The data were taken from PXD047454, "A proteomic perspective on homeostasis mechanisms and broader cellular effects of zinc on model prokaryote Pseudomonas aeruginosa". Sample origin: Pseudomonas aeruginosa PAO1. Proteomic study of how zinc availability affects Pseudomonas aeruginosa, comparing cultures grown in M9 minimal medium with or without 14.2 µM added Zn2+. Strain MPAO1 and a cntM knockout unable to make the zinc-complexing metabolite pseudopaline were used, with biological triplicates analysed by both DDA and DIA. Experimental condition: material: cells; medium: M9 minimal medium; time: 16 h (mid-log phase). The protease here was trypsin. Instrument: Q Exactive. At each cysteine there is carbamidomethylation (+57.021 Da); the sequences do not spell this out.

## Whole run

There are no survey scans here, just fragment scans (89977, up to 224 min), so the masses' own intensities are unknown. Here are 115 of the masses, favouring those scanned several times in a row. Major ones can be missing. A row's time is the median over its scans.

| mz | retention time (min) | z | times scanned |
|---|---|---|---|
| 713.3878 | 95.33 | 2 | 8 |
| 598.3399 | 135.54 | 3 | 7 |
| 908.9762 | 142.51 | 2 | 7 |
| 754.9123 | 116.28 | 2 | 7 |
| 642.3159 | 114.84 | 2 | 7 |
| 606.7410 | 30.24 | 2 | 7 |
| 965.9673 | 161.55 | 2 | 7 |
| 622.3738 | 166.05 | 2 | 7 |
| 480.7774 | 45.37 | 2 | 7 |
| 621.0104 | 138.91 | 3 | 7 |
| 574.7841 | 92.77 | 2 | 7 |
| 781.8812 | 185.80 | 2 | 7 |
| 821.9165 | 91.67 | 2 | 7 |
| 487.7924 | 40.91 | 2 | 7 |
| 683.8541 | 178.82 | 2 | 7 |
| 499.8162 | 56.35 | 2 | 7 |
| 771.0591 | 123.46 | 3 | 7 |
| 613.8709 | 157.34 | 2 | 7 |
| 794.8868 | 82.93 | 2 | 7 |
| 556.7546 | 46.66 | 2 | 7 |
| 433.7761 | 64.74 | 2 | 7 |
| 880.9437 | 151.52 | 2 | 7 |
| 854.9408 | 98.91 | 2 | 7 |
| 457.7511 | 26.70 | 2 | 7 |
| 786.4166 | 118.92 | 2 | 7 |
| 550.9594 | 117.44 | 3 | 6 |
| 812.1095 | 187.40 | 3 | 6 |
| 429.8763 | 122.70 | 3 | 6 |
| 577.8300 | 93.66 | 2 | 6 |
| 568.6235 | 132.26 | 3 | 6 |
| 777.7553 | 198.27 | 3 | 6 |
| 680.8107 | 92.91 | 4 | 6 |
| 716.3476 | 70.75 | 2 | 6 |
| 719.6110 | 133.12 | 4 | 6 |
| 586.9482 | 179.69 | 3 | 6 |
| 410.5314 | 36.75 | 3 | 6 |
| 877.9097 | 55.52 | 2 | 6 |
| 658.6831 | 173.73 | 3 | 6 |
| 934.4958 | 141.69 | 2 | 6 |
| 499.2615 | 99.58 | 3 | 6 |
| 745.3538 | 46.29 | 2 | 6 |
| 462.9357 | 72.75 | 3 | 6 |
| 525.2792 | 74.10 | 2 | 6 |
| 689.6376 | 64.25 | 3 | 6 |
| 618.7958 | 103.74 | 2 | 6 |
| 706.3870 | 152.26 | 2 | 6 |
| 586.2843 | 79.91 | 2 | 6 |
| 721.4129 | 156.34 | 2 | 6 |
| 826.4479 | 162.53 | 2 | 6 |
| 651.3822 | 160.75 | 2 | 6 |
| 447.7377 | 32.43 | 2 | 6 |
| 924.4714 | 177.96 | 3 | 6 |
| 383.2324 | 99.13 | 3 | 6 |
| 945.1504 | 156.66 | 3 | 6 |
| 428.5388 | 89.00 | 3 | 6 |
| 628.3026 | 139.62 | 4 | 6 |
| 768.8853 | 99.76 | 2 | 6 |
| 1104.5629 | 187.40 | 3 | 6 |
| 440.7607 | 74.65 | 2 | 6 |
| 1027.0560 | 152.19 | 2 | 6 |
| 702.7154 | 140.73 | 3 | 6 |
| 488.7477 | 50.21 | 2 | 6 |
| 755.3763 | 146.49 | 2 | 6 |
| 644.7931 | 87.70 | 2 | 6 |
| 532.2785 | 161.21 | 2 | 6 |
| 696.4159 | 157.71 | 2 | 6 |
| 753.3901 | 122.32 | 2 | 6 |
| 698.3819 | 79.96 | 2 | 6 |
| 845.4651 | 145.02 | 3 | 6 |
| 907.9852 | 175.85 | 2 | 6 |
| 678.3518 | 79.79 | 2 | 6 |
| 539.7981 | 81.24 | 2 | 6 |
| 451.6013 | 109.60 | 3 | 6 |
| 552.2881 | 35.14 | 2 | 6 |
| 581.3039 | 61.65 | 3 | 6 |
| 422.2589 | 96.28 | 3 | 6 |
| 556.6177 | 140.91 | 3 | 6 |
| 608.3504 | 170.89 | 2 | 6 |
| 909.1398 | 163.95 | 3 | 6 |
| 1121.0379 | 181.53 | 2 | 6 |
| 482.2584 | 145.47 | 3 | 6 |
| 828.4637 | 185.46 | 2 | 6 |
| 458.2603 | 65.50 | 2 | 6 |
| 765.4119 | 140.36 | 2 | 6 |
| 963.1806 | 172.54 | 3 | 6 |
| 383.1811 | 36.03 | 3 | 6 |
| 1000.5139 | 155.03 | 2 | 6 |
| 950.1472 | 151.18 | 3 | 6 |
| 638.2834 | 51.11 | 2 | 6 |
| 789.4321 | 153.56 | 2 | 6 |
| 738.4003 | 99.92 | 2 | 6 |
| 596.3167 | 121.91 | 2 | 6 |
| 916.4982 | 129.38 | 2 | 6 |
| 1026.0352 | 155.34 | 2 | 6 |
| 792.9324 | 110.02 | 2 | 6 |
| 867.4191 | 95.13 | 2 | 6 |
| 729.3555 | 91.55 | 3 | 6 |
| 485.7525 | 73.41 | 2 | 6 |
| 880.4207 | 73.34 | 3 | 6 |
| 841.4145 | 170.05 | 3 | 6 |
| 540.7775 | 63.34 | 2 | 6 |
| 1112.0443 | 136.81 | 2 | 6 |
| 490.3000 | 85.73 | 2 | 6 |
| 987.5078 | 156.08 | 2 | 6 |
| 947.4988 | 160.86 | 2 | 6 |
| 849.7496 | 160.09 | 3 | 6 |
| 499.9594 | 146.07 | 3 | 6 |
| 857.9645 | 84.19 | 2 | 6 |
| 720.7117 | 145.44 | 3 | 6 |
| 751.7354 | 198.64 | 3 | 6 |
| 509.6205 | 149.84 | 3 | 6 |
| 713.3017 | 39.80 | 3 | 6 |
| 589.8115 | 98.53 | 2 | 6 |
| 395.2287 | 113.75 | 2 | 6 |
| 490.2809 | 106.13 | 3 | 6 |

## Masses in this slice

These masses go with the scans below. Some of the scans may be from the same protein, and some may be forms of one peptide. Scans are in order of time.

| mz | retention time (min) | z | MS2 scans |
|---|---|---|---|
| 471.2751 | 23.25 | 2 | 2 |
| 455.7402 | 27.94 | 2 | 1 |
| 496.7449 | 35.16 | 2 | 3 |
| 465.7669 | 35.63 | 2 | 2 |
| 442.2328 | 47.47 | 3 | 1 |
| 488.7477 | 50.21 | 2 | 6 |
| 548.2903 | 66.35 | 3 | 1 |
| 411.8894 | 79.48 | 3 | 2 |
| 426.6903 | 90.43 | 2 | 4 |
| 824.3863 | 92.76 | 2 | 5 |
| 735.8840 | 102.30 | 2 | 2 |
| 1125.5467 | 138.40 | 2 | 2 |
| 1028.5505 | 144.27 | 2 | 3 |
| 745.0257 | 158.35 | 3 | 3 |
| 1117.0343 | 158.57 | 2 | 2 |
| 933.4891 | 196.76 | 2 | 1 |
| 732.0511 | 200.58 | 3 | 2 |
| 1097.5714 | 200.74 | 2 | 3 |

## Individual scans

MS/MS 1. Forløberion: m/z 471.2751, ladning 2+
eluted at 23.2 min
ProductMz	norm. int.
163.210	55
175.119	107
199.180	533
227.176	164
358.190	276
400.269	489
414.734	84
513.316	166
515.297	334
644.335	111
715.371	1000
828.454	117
Suggested sequence: LLAEDKPR (prob. 99%)
Interpreted peaks:
- y1, 175.119
- y3, 400.269
- y4, 515.297
- y5, 644.335
- y6, 715.371
- y6(2+), 358.190
- y7, 828.454
- y7(2+), 414.734
- b2, 227.176
- a2, 199.180

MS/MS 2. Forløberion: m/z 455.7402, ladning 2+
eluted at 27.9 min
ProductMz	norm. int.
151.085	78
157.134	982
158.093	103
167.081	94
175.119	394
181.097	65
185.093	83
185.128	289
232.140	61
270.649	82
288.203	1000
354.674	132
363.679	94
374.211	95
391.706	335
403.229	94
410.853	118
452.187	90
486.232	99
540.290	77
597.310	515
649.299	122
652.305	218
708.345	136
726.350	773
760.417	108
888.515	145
Suggested sequence: ALEGHDLR (prob. 99%)
Interpreted peaks:
- y1, 175.119
- y2, 288.203
- y3, 403.229
- y4, 540.290
- y4(2+), 270.649
- y5, 597.310
- y6, 726.350
- y6(2+), 363.679
- b2, 185.128
- y1-NH3, 158.093
- y6-H2O, 708.345
- y6-H2O(2+), 354.674
- a2, 157.134

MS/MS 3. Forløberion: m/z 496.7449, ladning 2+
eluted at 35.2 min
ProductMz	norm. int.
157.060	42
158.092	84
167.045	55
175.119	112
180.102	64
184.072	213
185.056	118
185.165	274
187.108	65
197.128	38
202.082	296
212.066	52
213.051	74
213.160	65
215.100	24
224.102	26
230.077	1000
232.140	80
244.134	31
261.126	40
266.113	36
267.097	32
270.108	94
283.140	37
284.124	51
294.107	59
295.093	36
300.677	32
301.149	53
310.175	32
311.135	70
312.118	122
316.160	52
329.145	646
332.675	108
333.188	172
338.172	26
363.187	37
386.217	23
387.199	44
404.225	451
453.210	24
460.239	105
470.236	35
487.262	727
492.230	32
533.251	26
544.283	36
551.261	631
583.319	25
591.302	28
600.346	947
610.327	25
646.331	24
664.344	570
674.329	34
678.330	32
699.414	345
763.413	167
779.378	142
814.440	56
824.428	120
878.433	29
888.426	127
Suggested sequence: NDVIM[+15.9949]ATGR (prob. 99%)
Interpreted peaks:
- y1, 175.119
- y2, 232.140
- y3, 333.188
- y4, 404.225
- y5, 551.261
- y6, 664.344
- y6(2+), 332.675
- y7, 763.413
- y8, 878.433
- b2, 230.077
- b3, 329.145
- y1-NH3, 158.092
- y3-NH3, 316.160
- y4-H2O, 386.217
- y4-NH3, 387.199
- y5-CH4SO, 487.262
- y5-H2O, 533.251
- y6-CH4SO, 600.346
- y6-H2O, 646.331
- y6-CH4SO(2+), 300.677
- y7-CH4SO, 699.414
- y8-CH4SO, 814.440
- b2-H2O, 212.066
- b2-NH3, 213.051
- b3-H2O, 311.135
- b3-NH3, 312.118
- a2, 202.082
- a3, 301.149
- internal VI-CO, 185.165
- internal DV-CO, 187.108
- internal VI, 213.160
- internal DV, 215.100
- internal IM[+15.9949], 261.126

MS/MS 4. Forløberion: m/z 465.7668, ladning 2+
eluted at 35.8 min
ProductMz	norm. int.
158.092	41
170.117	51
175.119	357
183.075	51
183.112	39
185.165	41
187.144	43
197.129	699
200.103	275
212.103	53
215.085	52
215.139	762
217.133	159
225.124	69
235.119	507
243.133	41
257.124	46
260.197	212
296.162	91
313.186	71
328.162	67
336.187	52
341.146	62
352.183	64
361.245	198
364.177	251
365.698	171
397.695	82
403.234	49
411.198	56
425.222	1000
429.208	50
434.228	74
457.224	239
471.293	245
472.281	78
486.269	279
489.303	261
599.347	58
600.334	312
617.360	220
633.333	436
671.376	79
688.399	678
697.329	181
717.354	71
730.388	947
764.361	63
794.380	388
Suggested sequence: ELAQQTLK (prob. 99%)
Interpreted peaks:
- y2, 260.197
- y3, 361.245
- y4, 489.303
- y5, 617.360
- y6, 688.399
- b2, 243.133
- y4-H2O, 471.293
- y4-NH3, 472.281
- y5-H2O, 599.347
- y5-NH3, 600.334
- y6-NH3, 671.376
- y6-NH3(2+), 336.187
- b2-H2O, 225.124
- b3-H2O, 296.162
- a2, 215.139
- internal LAQ, 313.186
- internal AQQ, 328.162
- internal AQQT, 429.208

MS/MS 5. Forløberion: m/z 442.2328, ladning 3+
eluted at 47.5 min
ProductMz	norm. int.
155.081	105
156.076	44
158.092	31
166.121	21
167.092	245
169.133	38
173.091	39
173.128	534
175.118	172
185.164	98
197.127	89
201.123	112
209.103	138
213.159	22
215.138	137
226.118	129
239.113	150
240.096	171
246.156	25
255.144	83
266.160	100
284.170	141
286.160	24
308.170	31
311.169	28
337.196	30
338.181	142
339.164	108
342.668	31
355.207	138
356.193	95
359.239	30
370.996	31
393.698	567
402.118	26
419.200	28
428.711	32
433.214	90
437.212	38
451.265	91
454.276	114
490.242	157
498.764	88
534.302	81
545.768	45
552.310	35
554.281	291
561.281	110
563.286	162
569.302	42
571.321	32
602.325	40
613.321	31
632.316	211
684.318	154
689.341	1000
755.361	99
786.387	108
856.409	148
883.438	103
Suggested sequence: QQVITADDVAHK (prob. 99%)
Interpreted peaks:
- y2, 284.170
- y3, 355.207
- y4, 454.276
- y5, 569.302
- y6, 684.318
- y6(2+), 342.668
- y7, 755.361
- y8, 856.409
- y8(2+), 428.711
- b3, 356.193
- y2-H2O, 266.160
- y3-H2O, 337.196
- b2-H2O, 239.113
- b2-NH3, 240.096
- b3-H2O, 338.181
- b3-NH3, 339.164
- b4-H2O, 451.265
- b5-H2O, 552.310
- internal VAH, 308.170

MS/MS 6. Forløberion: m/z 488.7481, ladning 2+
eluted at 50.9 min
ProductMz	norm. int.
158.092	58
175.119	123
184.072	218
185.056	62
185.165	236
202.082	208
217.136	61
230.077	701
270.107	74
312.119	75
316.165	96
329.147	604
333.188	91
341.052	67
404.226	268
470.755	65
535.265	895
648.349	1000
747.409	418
Compared with scan 3, this peptide measures about 15.99 Da lighter. Shared peaks include scan 3's b2, b3, y1, y3 and y4. Moved by the same mass: that scan's y5 to 535.265, y6 to 648.349, y7 to 747.409.
Suggested sequence: NDVIMATGR (prob. 99%)
Interpreted peaks:
- y1, 175.119
- y3, 333.188
- y4, 404.226
- y5, 535.265
- y6, 648.349
- y7, 747.409
- b2, 230.077
- b3, 329.147
- y1-NH3, 158.092
- y3-NH3, 316.165
- b3-NH3, 312.119
- a2, 202.082

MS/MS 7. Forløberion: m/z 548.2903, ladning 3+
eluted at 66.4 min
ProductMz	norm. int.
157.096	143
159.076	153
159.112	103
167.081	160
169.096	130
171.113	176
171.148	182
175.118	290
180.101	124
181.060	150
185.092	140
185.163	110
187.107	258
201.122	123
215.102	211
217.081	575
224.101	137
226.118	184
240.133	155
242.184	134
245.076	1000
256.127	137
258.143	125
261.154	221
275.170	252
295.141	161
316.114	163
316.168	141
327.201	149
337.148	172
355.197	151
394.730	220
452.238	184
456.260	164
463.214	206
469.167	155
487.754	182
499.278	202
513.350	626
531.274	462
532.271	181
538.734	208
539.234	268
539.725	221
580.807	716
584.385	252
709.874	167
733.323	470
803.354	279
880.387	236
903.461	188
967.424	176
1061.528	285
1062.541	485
Suggested sequence: AGPSAVVSADGM[+15.9949]APLKR (prob. 99%)
Interpreted peaks:
- y1, 175.118
- y4, 513.350
- y5, 584.385
- y7(2+), 394.730
- y8, 903.461
- y8(2+), 452.238
- y9(2+), 487.754
- y10, 1061.528
- y10(2+), 531.274
- y11(2+), 580.807
- b3, 226.118
- b4-H2O, 295.141
- internal SAV-H2O, 240.133
- internal PSA, 256.127
- internal SAV, 258.143
- internal PSAV, 355.197

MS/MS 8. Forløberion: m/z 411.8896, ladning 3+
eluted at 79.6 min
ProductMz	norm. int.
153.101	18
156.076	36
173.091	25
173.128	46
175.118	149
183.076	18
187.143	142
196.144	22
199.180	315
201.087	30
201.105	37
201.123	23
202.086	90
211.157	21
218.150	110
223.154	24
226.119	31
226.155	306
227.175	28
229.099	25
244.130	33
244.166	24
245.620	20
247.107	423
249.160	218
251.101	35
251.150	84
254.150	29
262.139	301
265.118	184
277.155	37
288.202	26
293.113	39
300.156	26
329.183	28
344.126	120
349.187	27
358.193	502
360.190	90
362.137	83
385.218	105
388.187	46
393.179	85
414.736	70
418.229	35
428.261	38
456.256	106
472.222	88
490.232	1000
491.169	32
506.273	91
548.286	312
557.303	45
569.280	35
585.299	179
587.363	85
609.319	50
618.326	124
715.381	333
Suggested sequence: EYIIPKPMDK (prob. 99%)
Interpreted peaks:
- y2, 262.139
- y3, 393.179
- y4, 490.232
- y4(2+), 245.620
- y5, 618.326
- y6, 715.381
- y6(2+), 358.193
- y7(2+), 414.736
- b2, 293.113
- y2-H2O, 244.130
- y4-H2O, 472.222
- y6-H2O(2+), 349.187
- b3-H2O, 388.187
- a2, 265.118
- internal II-CO, 199.180
- internal PM-CO, 201.105
- internal PK, 226.155
- internal II, 227.175
- internal PM, 229.099
- internal YI-CO, 249.160
- internal YI, 277.155
- internal PMD, 344.126

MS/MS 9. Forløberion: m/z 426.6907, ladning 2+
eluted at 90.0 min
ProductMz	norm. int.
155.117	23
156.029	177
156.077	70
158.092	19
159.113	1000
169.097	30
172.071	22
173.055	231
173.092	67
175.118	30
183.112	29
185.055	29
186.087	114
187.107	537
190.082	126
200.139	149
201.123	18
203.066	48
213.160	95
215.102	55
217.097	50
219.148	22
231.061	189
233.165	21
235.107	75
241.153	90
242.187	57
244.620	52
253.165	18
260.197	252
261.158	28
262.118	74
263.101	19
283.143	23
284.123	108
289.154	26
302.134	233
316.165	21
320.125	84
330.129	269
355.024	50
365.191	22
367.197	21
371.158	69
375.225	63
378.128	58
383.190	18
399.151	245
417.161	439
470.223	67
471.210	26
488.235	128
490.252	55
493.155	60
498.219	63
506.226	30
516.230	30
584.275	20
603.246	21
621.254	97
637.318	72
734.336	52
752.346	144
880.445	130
Suggested sequence: SVDDVFNG (prob. 99%)
Interpreted peaks:
- y2, 190.082
- b2, 187.107
- b3, 302.134
- b4, 417.161
- b5, 516.230
- y2-H2O, 172.071
- y2-NH3, 173.055
- y3-NH3, 320.125
- b2-H2O, 169.097
- b3-H2O, 284.123
- b4-H2O, 399.151
- b5-H2O, 498.219
- a2, 159.113
- a5, 488.235
- internal DD-CO, 203.066
- internal VD, 215.102
- internal DD, 231.061
- internal FN, 262.118
- internal VDD, 330.129
Apparently also in the isolation window: TANIKDFDDLK, 3+, precursor 427.22. Ions: b2 173.092, y2 260.197, y3 375.225, y4 490.252, y5 637.318, y6 752.346, y7 880.445

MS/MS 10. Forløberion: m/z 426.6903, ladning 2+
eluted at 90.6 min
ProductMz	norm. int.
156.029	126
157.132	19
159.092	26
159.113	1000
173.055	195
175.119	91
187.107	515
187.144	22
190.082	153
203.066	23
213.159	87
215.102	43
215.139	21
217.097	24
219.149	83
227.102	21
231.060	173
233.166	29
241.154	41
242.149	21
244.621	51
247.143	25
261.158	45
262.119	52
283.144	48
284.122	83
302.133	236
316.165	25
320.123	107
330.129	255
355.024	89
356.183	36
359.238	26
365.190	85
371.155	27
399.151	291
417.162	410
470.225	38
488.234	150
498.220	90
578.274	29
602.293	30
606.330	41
The same precursor as scan 9. The peaks in common include that scan's b2, b3, b4 and y2.
Suggested sequence: SVDDVFNG (prob. 95%)
Interpreted peaks:
- y2, 190.082
- b2, 187.107
- b3, 302.133
- b4, 417.162
- y2-NH3, 173.055
- y3-NH3, 320.123
- b3-H2O, 284.122
- b4-H2O, 399.151
- b5-H2O, 498.220
- a2, 159.113
- internal DD-CO, 203.066
- internal VD, 215.102
- internal VF-CO, 219.149
- internal DD, 231.060
- internal VF, 247.143
- internal FN, 262.119
- internal VDD, 330.129

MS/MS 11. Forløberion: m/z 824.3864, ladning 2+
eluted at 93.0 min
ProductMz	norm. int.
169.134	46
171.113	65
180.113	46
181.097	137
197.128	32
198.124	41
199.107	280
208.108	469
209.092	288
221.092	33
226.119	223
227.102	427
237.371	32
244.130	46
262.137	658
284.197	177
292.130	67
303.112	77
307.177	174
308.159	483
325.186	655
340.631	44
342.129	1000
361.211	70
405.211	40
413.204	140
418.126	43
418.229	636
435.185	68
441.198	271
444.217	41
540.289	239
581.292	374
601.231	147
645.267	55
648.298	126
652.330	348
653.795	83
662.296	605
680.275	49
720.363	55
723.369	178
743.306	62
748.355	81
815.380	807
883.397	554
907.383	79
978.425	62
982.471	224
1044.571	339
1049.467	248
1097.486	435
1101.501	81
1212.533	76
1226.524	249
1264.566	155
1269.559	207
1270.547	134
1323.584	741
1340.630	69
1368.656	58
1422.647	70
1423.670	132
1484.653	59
Suggested sequence: QPVPEDVCAAYGVDK (prob. 99%)
Interpreted peaks:
- y2, 262.137
- y3, 361.211
- y4, 418.229
- y5, 581.292
- y6, 652.330
- y7, 723.369
- y8, 883.397
- y9, 982.471
- y10, 1097.486
- y11, 1226.524
- y12, 1323.584
- y12(2+), 662.296
- y13, 1422.647
- b2, 226.119
- b3, 325.186
- y2-H2O, 244.130
- y12-NH3(2+), 653.795
- b2-H2O, 208.108
- b2-NH3, 209.092
- b3-H2O, 307.177
- b3-NH3, 308.159
- b4-NH3, 405.211
- b6-H2O, 648.298
- b7-NH3, 748.355
- b8-H2O, 907.383
- b9-H2O, 978.425
- b10-H2O, 1049.467
- b11-H2O, 1212.533
- b12-H2O, 1269.559
- b12-NH3, 1270.547
- b14-NH3, 1484.653
- a2, 198.124
- precursor-H2O(2+), 815.380
- internal PV-CO, 169.134
- internal PV, 197.128
- internal PE-CO, 199.107
- internal YG, 221.092
- internal PE, 227.102
- internal AYG, 292.130
- internal CAA, 303.112
- internal PED, 342.129
- internal YGVD, 435.185
- internal VPED, 441.198
- internal PEDVC, 601.231

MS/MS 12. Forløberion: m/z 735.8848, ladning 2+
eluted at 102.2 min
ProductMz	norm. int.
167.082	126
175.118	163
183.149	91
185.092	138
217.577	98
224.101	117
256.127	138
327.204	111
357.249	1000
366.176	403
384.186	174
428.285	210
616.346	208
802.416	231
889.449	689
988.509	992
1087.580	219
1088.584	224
Suggested sequence: AGPSAVVSADGMAPLK (prob. 90%)
Interpreted peaks:
- y3, 357.249
- y4, 428.285
- y6, 616.346
- y8, 802.416
- y9, 889.449
- y10, 988.509
- y11, 1087.580
- b5, 384.186
- b5-H2O, 366.176
- internal PS-H2O, 167.082
- internal PS, 185.092
- internal PSA, 256.127
- y11 isotope, 1088.584

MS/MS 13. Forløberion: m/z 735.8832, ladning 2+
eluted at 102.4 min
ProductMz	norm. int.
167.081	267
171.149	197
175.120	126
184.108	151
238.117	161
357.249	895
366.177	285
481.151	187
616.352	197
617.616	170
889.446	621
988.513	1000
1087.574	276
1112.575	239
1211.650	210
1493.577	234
The same precursor as scan 12 and at about the same time. Shared peaks include that scan's y3, y6, y9, y10 and y11.
Suggested sequence: AGPSAVVSADGMAPLK (prob. 90%)
Interpreted peaks:
- y3, 357.249
- y6, 616.352
- y9, 889.446
- y10, 988.513
- y11, 1087.574
- b5-H2O, 366.177

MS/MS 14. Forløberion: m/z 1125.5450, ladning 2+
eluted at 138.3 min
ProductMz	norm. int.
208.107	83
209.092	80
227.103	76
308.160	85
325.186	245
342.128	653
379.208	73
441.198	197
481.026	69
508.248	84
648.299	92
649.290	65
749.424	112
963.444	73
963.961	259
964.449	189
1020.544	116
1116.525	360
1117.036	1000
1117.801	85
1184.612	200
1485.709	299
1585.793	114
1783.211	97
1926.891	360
Relative to scan 11, this peptide measures about 602.32 Da heavier. Recurring here: scan 11's b3. Shifted by that mass, divided by the ion's charge: that scan's y4 to 1020.544 (y9 here), y8 to 1485.709 (y13 here), y12(2+) to 963.444 (y17(2+) here).
Suggested sequence: QPVPEDVCAAYGVDKLEFGR (prob. 90%)
Interpreted peaks:
- y3, 379.208
- y4, 508.248
- y6, 749.424
- y9, 1020.544
- y13, 1485.709
- y17(2+), 963.444
- b3, 325.186
- b2-H2O, 208.107
- b2-NH3, 209.092
- b3-NH3, 308.160
- b6-H2O, 648.299
- precursor-H2O(2+), 1116.525
- precursor-NH3(2+), 1117.036
- internal PE, 227.103
- internal PED, 342.128
- internal VPED, 441.198

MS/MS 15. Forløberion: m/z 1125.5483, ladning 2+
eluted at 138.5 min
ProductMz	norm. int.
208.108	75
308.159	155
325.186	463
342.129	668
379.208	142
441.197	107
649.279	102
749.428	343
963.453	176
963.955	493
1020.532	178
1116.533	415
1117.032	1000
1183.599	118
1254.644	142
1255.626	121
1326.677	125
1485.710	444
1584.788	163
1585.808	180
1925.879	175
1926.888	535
The same precursor as scan 14 and at about the same time. Shared peaks include scan 14's b3, y3, y6, y9, y13 and y17(2+).
Suggested sequence: QPVPEDVCAAYGVDKLEFGR (prob. 90%)
Interpreted peaks:
- y3, 379.208
- y6, 749.428
- y9, 1020.532
- y10, 1183.599
- y11, 1254.644
- y13, 1485.710
- y14, 1584.788
- y17, 1925.879
- y17(2+), 963.453
- b3, 325.186
- b2-H2O, 208.108
- b3-NH3, 308.159
- b6-NH3, 649.279
- precursor-H2O(2+), 1116.533
- precursor-NH3(2+), 1117.032
- internal PED, 342.129
- internal VPED, 441.197

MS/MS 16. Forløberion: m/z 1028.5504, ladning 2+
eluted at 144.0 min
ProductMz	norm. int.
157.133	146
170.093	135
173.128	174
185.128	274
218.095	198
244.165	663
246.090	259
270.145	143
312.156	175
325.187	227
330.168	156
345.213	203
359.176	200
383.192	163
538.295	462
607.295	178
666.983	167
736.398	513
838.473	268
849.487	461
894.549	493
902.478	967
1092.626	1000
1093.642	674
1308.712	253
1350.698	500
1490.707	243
Suggested sequence: ALESLSFSEPTPVQAAAIPK (prob. 90%)
Interpreted peaks:
- y2, 244.165
- y13, 1308.712
- b2, 185.128
- b4-H2O, 383.192
- a2, 157.133
- internal LES-H2O, 312.156
- internal PVQ, 325.187
- internal LES, 330.168
- internal PVQAAA, 538.295

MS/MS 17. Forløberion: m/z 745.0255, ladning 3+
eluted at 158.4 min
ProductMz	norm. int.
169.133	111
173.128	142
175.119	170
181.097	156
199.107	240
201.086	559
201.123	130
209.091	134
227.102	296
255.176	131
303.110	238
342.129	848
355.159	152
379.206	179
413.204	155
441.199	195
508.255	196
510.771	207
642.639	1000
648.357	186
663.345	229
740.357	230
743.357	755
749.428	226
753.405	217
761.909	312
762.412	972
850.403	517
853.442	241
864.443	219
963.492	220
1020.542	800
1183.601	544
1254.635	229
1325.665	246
Compared with scan 14, the neutral mass is about 17.02 Da lighter. The peaks in common include that scan's y3, y4, y6 and y9.
Suggested sequence: [-17.0265]-QPVPEDVCAAYGVDKLEFGR (prob. 99%)
Interpreted peaks:
- y1, 175.119
- y3, 379.206
- y4, 508.255
- y6, 749.428
- y7, 864.443
- y9, 1020.542
- y9(2+), 510.771
- y10, 1183.601
- y11, 1254.635
- y12, 1325.665
- y12(2+), 663.345
- y13(2+), 743.357
- y15(2+), 850.403
- y17(3+), 642.639
- b2, 209.091
- a2, 181.097
- internal PE-CO, 199.107
- internal PE, 227.102
- internal CAA, 303.110
- internal PED, 342.129

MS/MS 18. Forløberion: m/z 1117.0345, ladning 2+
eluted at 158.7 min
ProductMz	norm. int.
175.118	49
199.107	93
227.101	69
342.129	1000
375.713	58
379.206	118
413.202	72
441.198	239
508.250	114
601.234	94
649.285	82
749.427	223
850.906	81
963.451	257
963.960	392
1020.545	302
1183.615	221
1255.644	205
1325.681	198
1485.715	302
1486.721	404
Same neutral mass as scan 17, in a different charge state and at about the same time. Recurring here: that scan's y1, y3, y4, y6, y9, y10 and y12.
Suggested sequence: [-17.0265]-QPVPEDVCAAYGVDKLEFGR (prob. 99%)
Interpreted peaks:
- y1, 175.118
- y3, 379.206
- y4, 508.250
- y6, 749.427
- y9, 1020.545
- y10, 1183.615
- y12, 1325.681
- y13, 1485.715
- y17(2+), 963.451
- b6, 649.285
- internal PE-CO, 199.107
- internal PE, 227.101
- internal PED, 342.129
- internal VPED, 441.198
- y17(2+) isotope, 963.960
- y13 isotope, 1486.721

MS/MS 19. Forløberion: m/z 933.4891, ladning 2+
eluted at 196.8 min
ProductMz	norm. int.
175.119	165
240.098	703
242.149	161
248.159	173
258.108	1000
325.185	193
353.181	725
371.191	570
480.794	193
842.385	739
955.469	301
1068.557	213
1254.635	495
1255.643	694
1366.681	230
Suggested sequence: EQLLQWLLSNETYTK (prob. 99%)
Interpreted peaks:
- y2, 248.159
- y7, 842.385
- y8, 955.469
- y9, 1068.557
- y10, 1254.635
- b2, 258.108
- b3, 371.191
- b2-H2O, 240.098
- b3-H2O, 353.181
- internal QL, 242.149
- y10 isotope, 1255.643

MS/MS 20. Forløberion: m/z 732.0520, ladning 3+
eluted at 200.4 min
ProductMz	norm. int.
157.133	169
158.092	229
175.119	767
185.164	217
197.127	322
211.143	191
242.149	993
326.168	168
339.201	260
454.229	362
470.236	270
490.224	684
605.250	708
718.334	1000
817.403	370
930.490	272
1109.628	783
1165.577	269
Suggested sequence: NAGNLPLQDIEVLVLDEADR (prob. 90%)
Interpreted peaks:
- y1, 175.119
- y4, 490.224
- y5, 605.250
- y6, 718.334
- y7, 817.403
- y8, 930.490
- b5, 470.236
- b11, 1165.577
- a2, 158.092
- internal LP, 211.143
- internal LQ, 242.149
- internal PLQ, 339.201
- internal PLQD, 454.229

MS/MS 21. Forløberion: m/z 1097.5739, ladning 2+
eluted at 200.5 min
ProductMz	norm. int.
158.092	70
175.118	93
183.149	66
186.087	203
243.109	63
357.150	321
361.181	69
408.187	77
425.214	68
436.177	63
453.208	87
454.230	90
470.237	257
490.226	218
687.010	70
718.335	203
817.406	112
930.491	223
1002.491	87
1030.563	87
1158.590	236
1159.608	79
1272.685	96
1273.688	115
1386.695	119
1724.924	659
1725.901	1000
The same neutral mass as scan 20, in a different charge state and at about the same time. The peaks in common include that scan's b5, y1, y4, y6, y7 and y8.
Suggested sequence: NAGNLPLQDIEVLVLDEADR (prob. 99%)
Interpreted peaks:
- y1, 175.118
- y3, 361.181
- y4, 490.226
- y6, 718.335
- y7, 817.406
- y8, 930.491
- y10, 1158.590
- y12, 1386.695
- y15, 1724.924
- b2, 186.087
- b3, 243.109
- b4, 357.150
- b5, 470.237
- b5-NH3, 453.208
- a2, 158.092
- internal PLQD, 454.230

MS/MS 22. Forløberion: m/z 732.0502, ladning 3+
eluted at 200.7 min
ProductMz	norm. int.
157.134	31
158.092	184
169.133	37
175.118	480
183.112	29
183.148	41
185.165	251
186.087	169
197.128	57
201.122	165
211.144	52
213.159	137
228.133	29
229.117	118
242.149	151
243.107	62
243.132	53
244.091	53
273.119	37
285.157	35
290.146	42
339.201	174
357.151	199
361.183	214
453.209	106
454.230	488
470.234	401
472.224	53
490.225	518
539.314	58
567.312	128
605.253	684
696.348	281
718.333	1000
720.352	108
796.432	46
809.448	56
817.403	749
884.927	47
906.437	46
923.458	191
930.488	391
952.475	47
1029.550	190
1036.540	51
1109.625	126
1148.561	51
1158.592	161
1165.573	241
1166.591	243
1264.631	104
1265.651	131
The same neutral mass as scan 21, in a different charge state and at about the same time. The peaks in common include scan 21's b5, y1, y3, y4, y6, y7, y8 and y10.
Suggested sequence: NAGNLPLQDIEVLVLDEADR (prob. 99%)
Interpreted peaks:
- y1, 175.118
- y2, 290.146
- y3, 361.183
- y4, 490.225
- y5, 605.253
- y6, 718.333
- y7, 817.403
- y8, 930.488
- y9, 1029.550
- y10, 1158.592
- b2, 186.087
- b3, 243.107
- b4, 357.151
- b5, 470.234
- b9, 923.458
- b10, 1036.540
- b11, 1165.573
- y2-NH3, 273.119
- b5-NH3, 453.209
- b9-NH3, 906.437
- b11-NH3, 1148.561
- a2, 158.092
- internal LP-CO, 183.148
- internal VL-CO, 185.165
- internal DI-CO, 201.122
- internal LP, 211.144
- internal VL, 213.159
- internal NL, 228.133
- internal DI, 229.117
- internal LQ, 242.149
- internal IE, 243.132
- internal QD, 244.091
- internal GNL, 285.157
- internal PLQ, 339.201
- internal PLQD, 454.230
- internal PLQDI, 567.312

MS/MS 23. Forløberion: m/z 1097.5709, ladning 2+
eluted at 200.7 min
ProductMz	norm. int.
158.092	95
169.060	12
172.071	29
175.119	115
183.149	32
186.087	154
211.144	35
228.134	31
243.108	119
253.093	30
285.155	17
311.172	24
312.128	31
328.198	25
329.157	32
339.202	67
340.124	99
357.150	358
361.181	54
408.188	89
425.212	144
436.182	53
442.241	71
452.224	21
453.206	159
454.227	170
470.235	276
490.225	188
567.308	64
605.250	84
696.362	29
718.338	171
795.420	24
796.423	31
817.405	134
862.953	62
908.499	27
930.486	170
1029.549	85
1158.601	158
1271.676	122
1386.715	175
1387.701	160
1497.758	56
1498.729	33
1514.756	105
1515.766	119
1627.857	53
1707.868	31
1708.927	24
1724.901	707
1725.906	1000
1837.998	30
The same neutral mass as scan 22, at another charge and at about the same time. The peaks in common include scan 22's y3, y4, y5, y6, y7, y8, y9 and y10.
Suggested sequence: NAGNLPLQDIEVLVLDEADR (prob. 99%)
Interpreted peaks:
- y1, 175.119
- y3, 361.181
- y4, 490.225
- y5, 605.250
- y6, 718.338
- y7, 817.405
- y8, 930.486
- y9, 1029.549
- y10, 1158.601
- y11, 1271.676
- y12, 1386.715
- y13, 1514.756
- y14, 1627.857
- y15, 1724.901
- y15(2+), 862.953
- y16, 1837.998
- b2, 186.087
- b3, 243.108
- b4, 357.150
- b5, 470.235
- y13-NH3, 1497.758
- y15-NH3, 1707.868
- b2-NH3, 169.060
- b4-NH3, 340.124
- b5-H2O, 452.224
- b5-NH3, 453.206
- a2, 158.092
- a4, 329.157
- a5, 442.241
- internal GN, 172.071
- internal LP-CO, 183.149
- internal LP, 211.144
- internal NL, 228.134
- internal GNL, 285.155
- internal PLQ, 339.202
- internal PLQD, 454.227
- internal PLQDI, 567.308
- y13 isotope, 1515.766
- y15 isotope, 1725.906

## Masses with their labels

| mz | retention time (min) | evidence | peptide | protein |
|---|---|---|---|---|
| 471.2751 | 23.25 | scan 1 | LLAEDKPR | Probable ATP-dependent RNA helicase (Q9HYE0) |
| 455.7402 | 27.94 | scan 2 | ALEGHDLR | Probable ATP-dependent RNA helicase (Q9HYE0) |
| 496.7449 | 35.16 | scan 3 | NDVIM[+15.9949]ATGR | NADP-dependent malic enzyme (Q9HUD3) |
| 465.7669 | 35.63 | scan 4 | ELAQQTLK | Probable ATP-dependent RNA helicase (Q9HYE0) |
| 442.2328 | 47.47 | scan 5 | QQVITADDVAHK | Probable ATP-dependent RNA helicase (Q9HYE0) |
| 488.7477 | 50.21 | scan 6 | NDVIMATGR | NADP-dependent malic enzyme (Q9HUD3) |
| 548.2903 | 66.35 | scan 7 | AGPSAVVSADGM[+15.9949]APLKR | Probable ATP-dependent RNA helicase (Q9HYE0) |
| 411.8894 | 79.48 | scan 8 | EYIIPKPMDK | NADP-dependent malic enzyme (Q9HUD3) |
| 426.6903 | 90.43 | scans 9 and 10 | SVDDVFNG | NADP-dependent malic enzyme (Q9HUD3) |
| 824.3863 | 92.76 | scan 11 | QPVPEDVCAAYGVDK | NADP-dependent malic enzyme (Q9HUD3) |
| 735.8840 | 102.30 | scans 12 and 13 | AGPSAVVSADGMAPLK | Probable ATP-dependent RNA helicase (Q9HYE0) |
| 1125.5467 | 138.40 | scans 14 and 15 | QPVPEDVCAAYGVDKLEFGR | NADP-dependent malic enzyme (Q9HUD3) |
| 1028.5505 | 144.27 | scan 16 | ALESLSFSEPTPVQAAAIPK | Probable ATP-dependent RNA helicase (Q9HYE0) |
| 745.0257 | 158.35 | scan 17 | [-17.0265]-QPVPEDVCAAYGVDKLEFGR | NADP-dependent malic enzyme (Q9HUD3) |
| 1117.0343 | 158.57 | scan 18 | [-17.0265]-QPVPEDVCAAYGVDKLEFGR | NADP-dependent malic enzyme (Q9HUD3) |
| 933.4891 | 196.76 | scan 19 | EQLLQWLLSNETYTK | Probable ATP-dependent RNA helicase (Q9HYE0) |
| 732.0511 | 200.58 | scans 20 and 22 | NAGNLPLQDIEVLVLDEADR | Probable ATP-dependent RNA helicase (Q9HYE0) |
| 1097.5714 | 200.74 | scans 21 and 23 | NAGNLPLQDIEVLVLDEADR | Probable ATP-dependent RNA helicase (Q9HYE0) |

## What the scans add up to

- Scans 1, 2, 4, 5, 7, 12, 13, 16, 19, 20, 21, 22 and 23: 9 peptides of Probable ATP-dependent RNA helicase (PA3466, Q9HYE0). These scans cover residues 19-46, 67-74, 87-94, 142-161, 224-250 and 424-440 of its 446 residues.
- Scans 3, 6, 8, 9, 10, 11, 14, 15, 17 and 18: 5 peptides of NADP-dependent malic enzyme (PA5046, Q9HUD3). These scans cover residues 300-308, 354-383 and 415-422 of its 422 residues.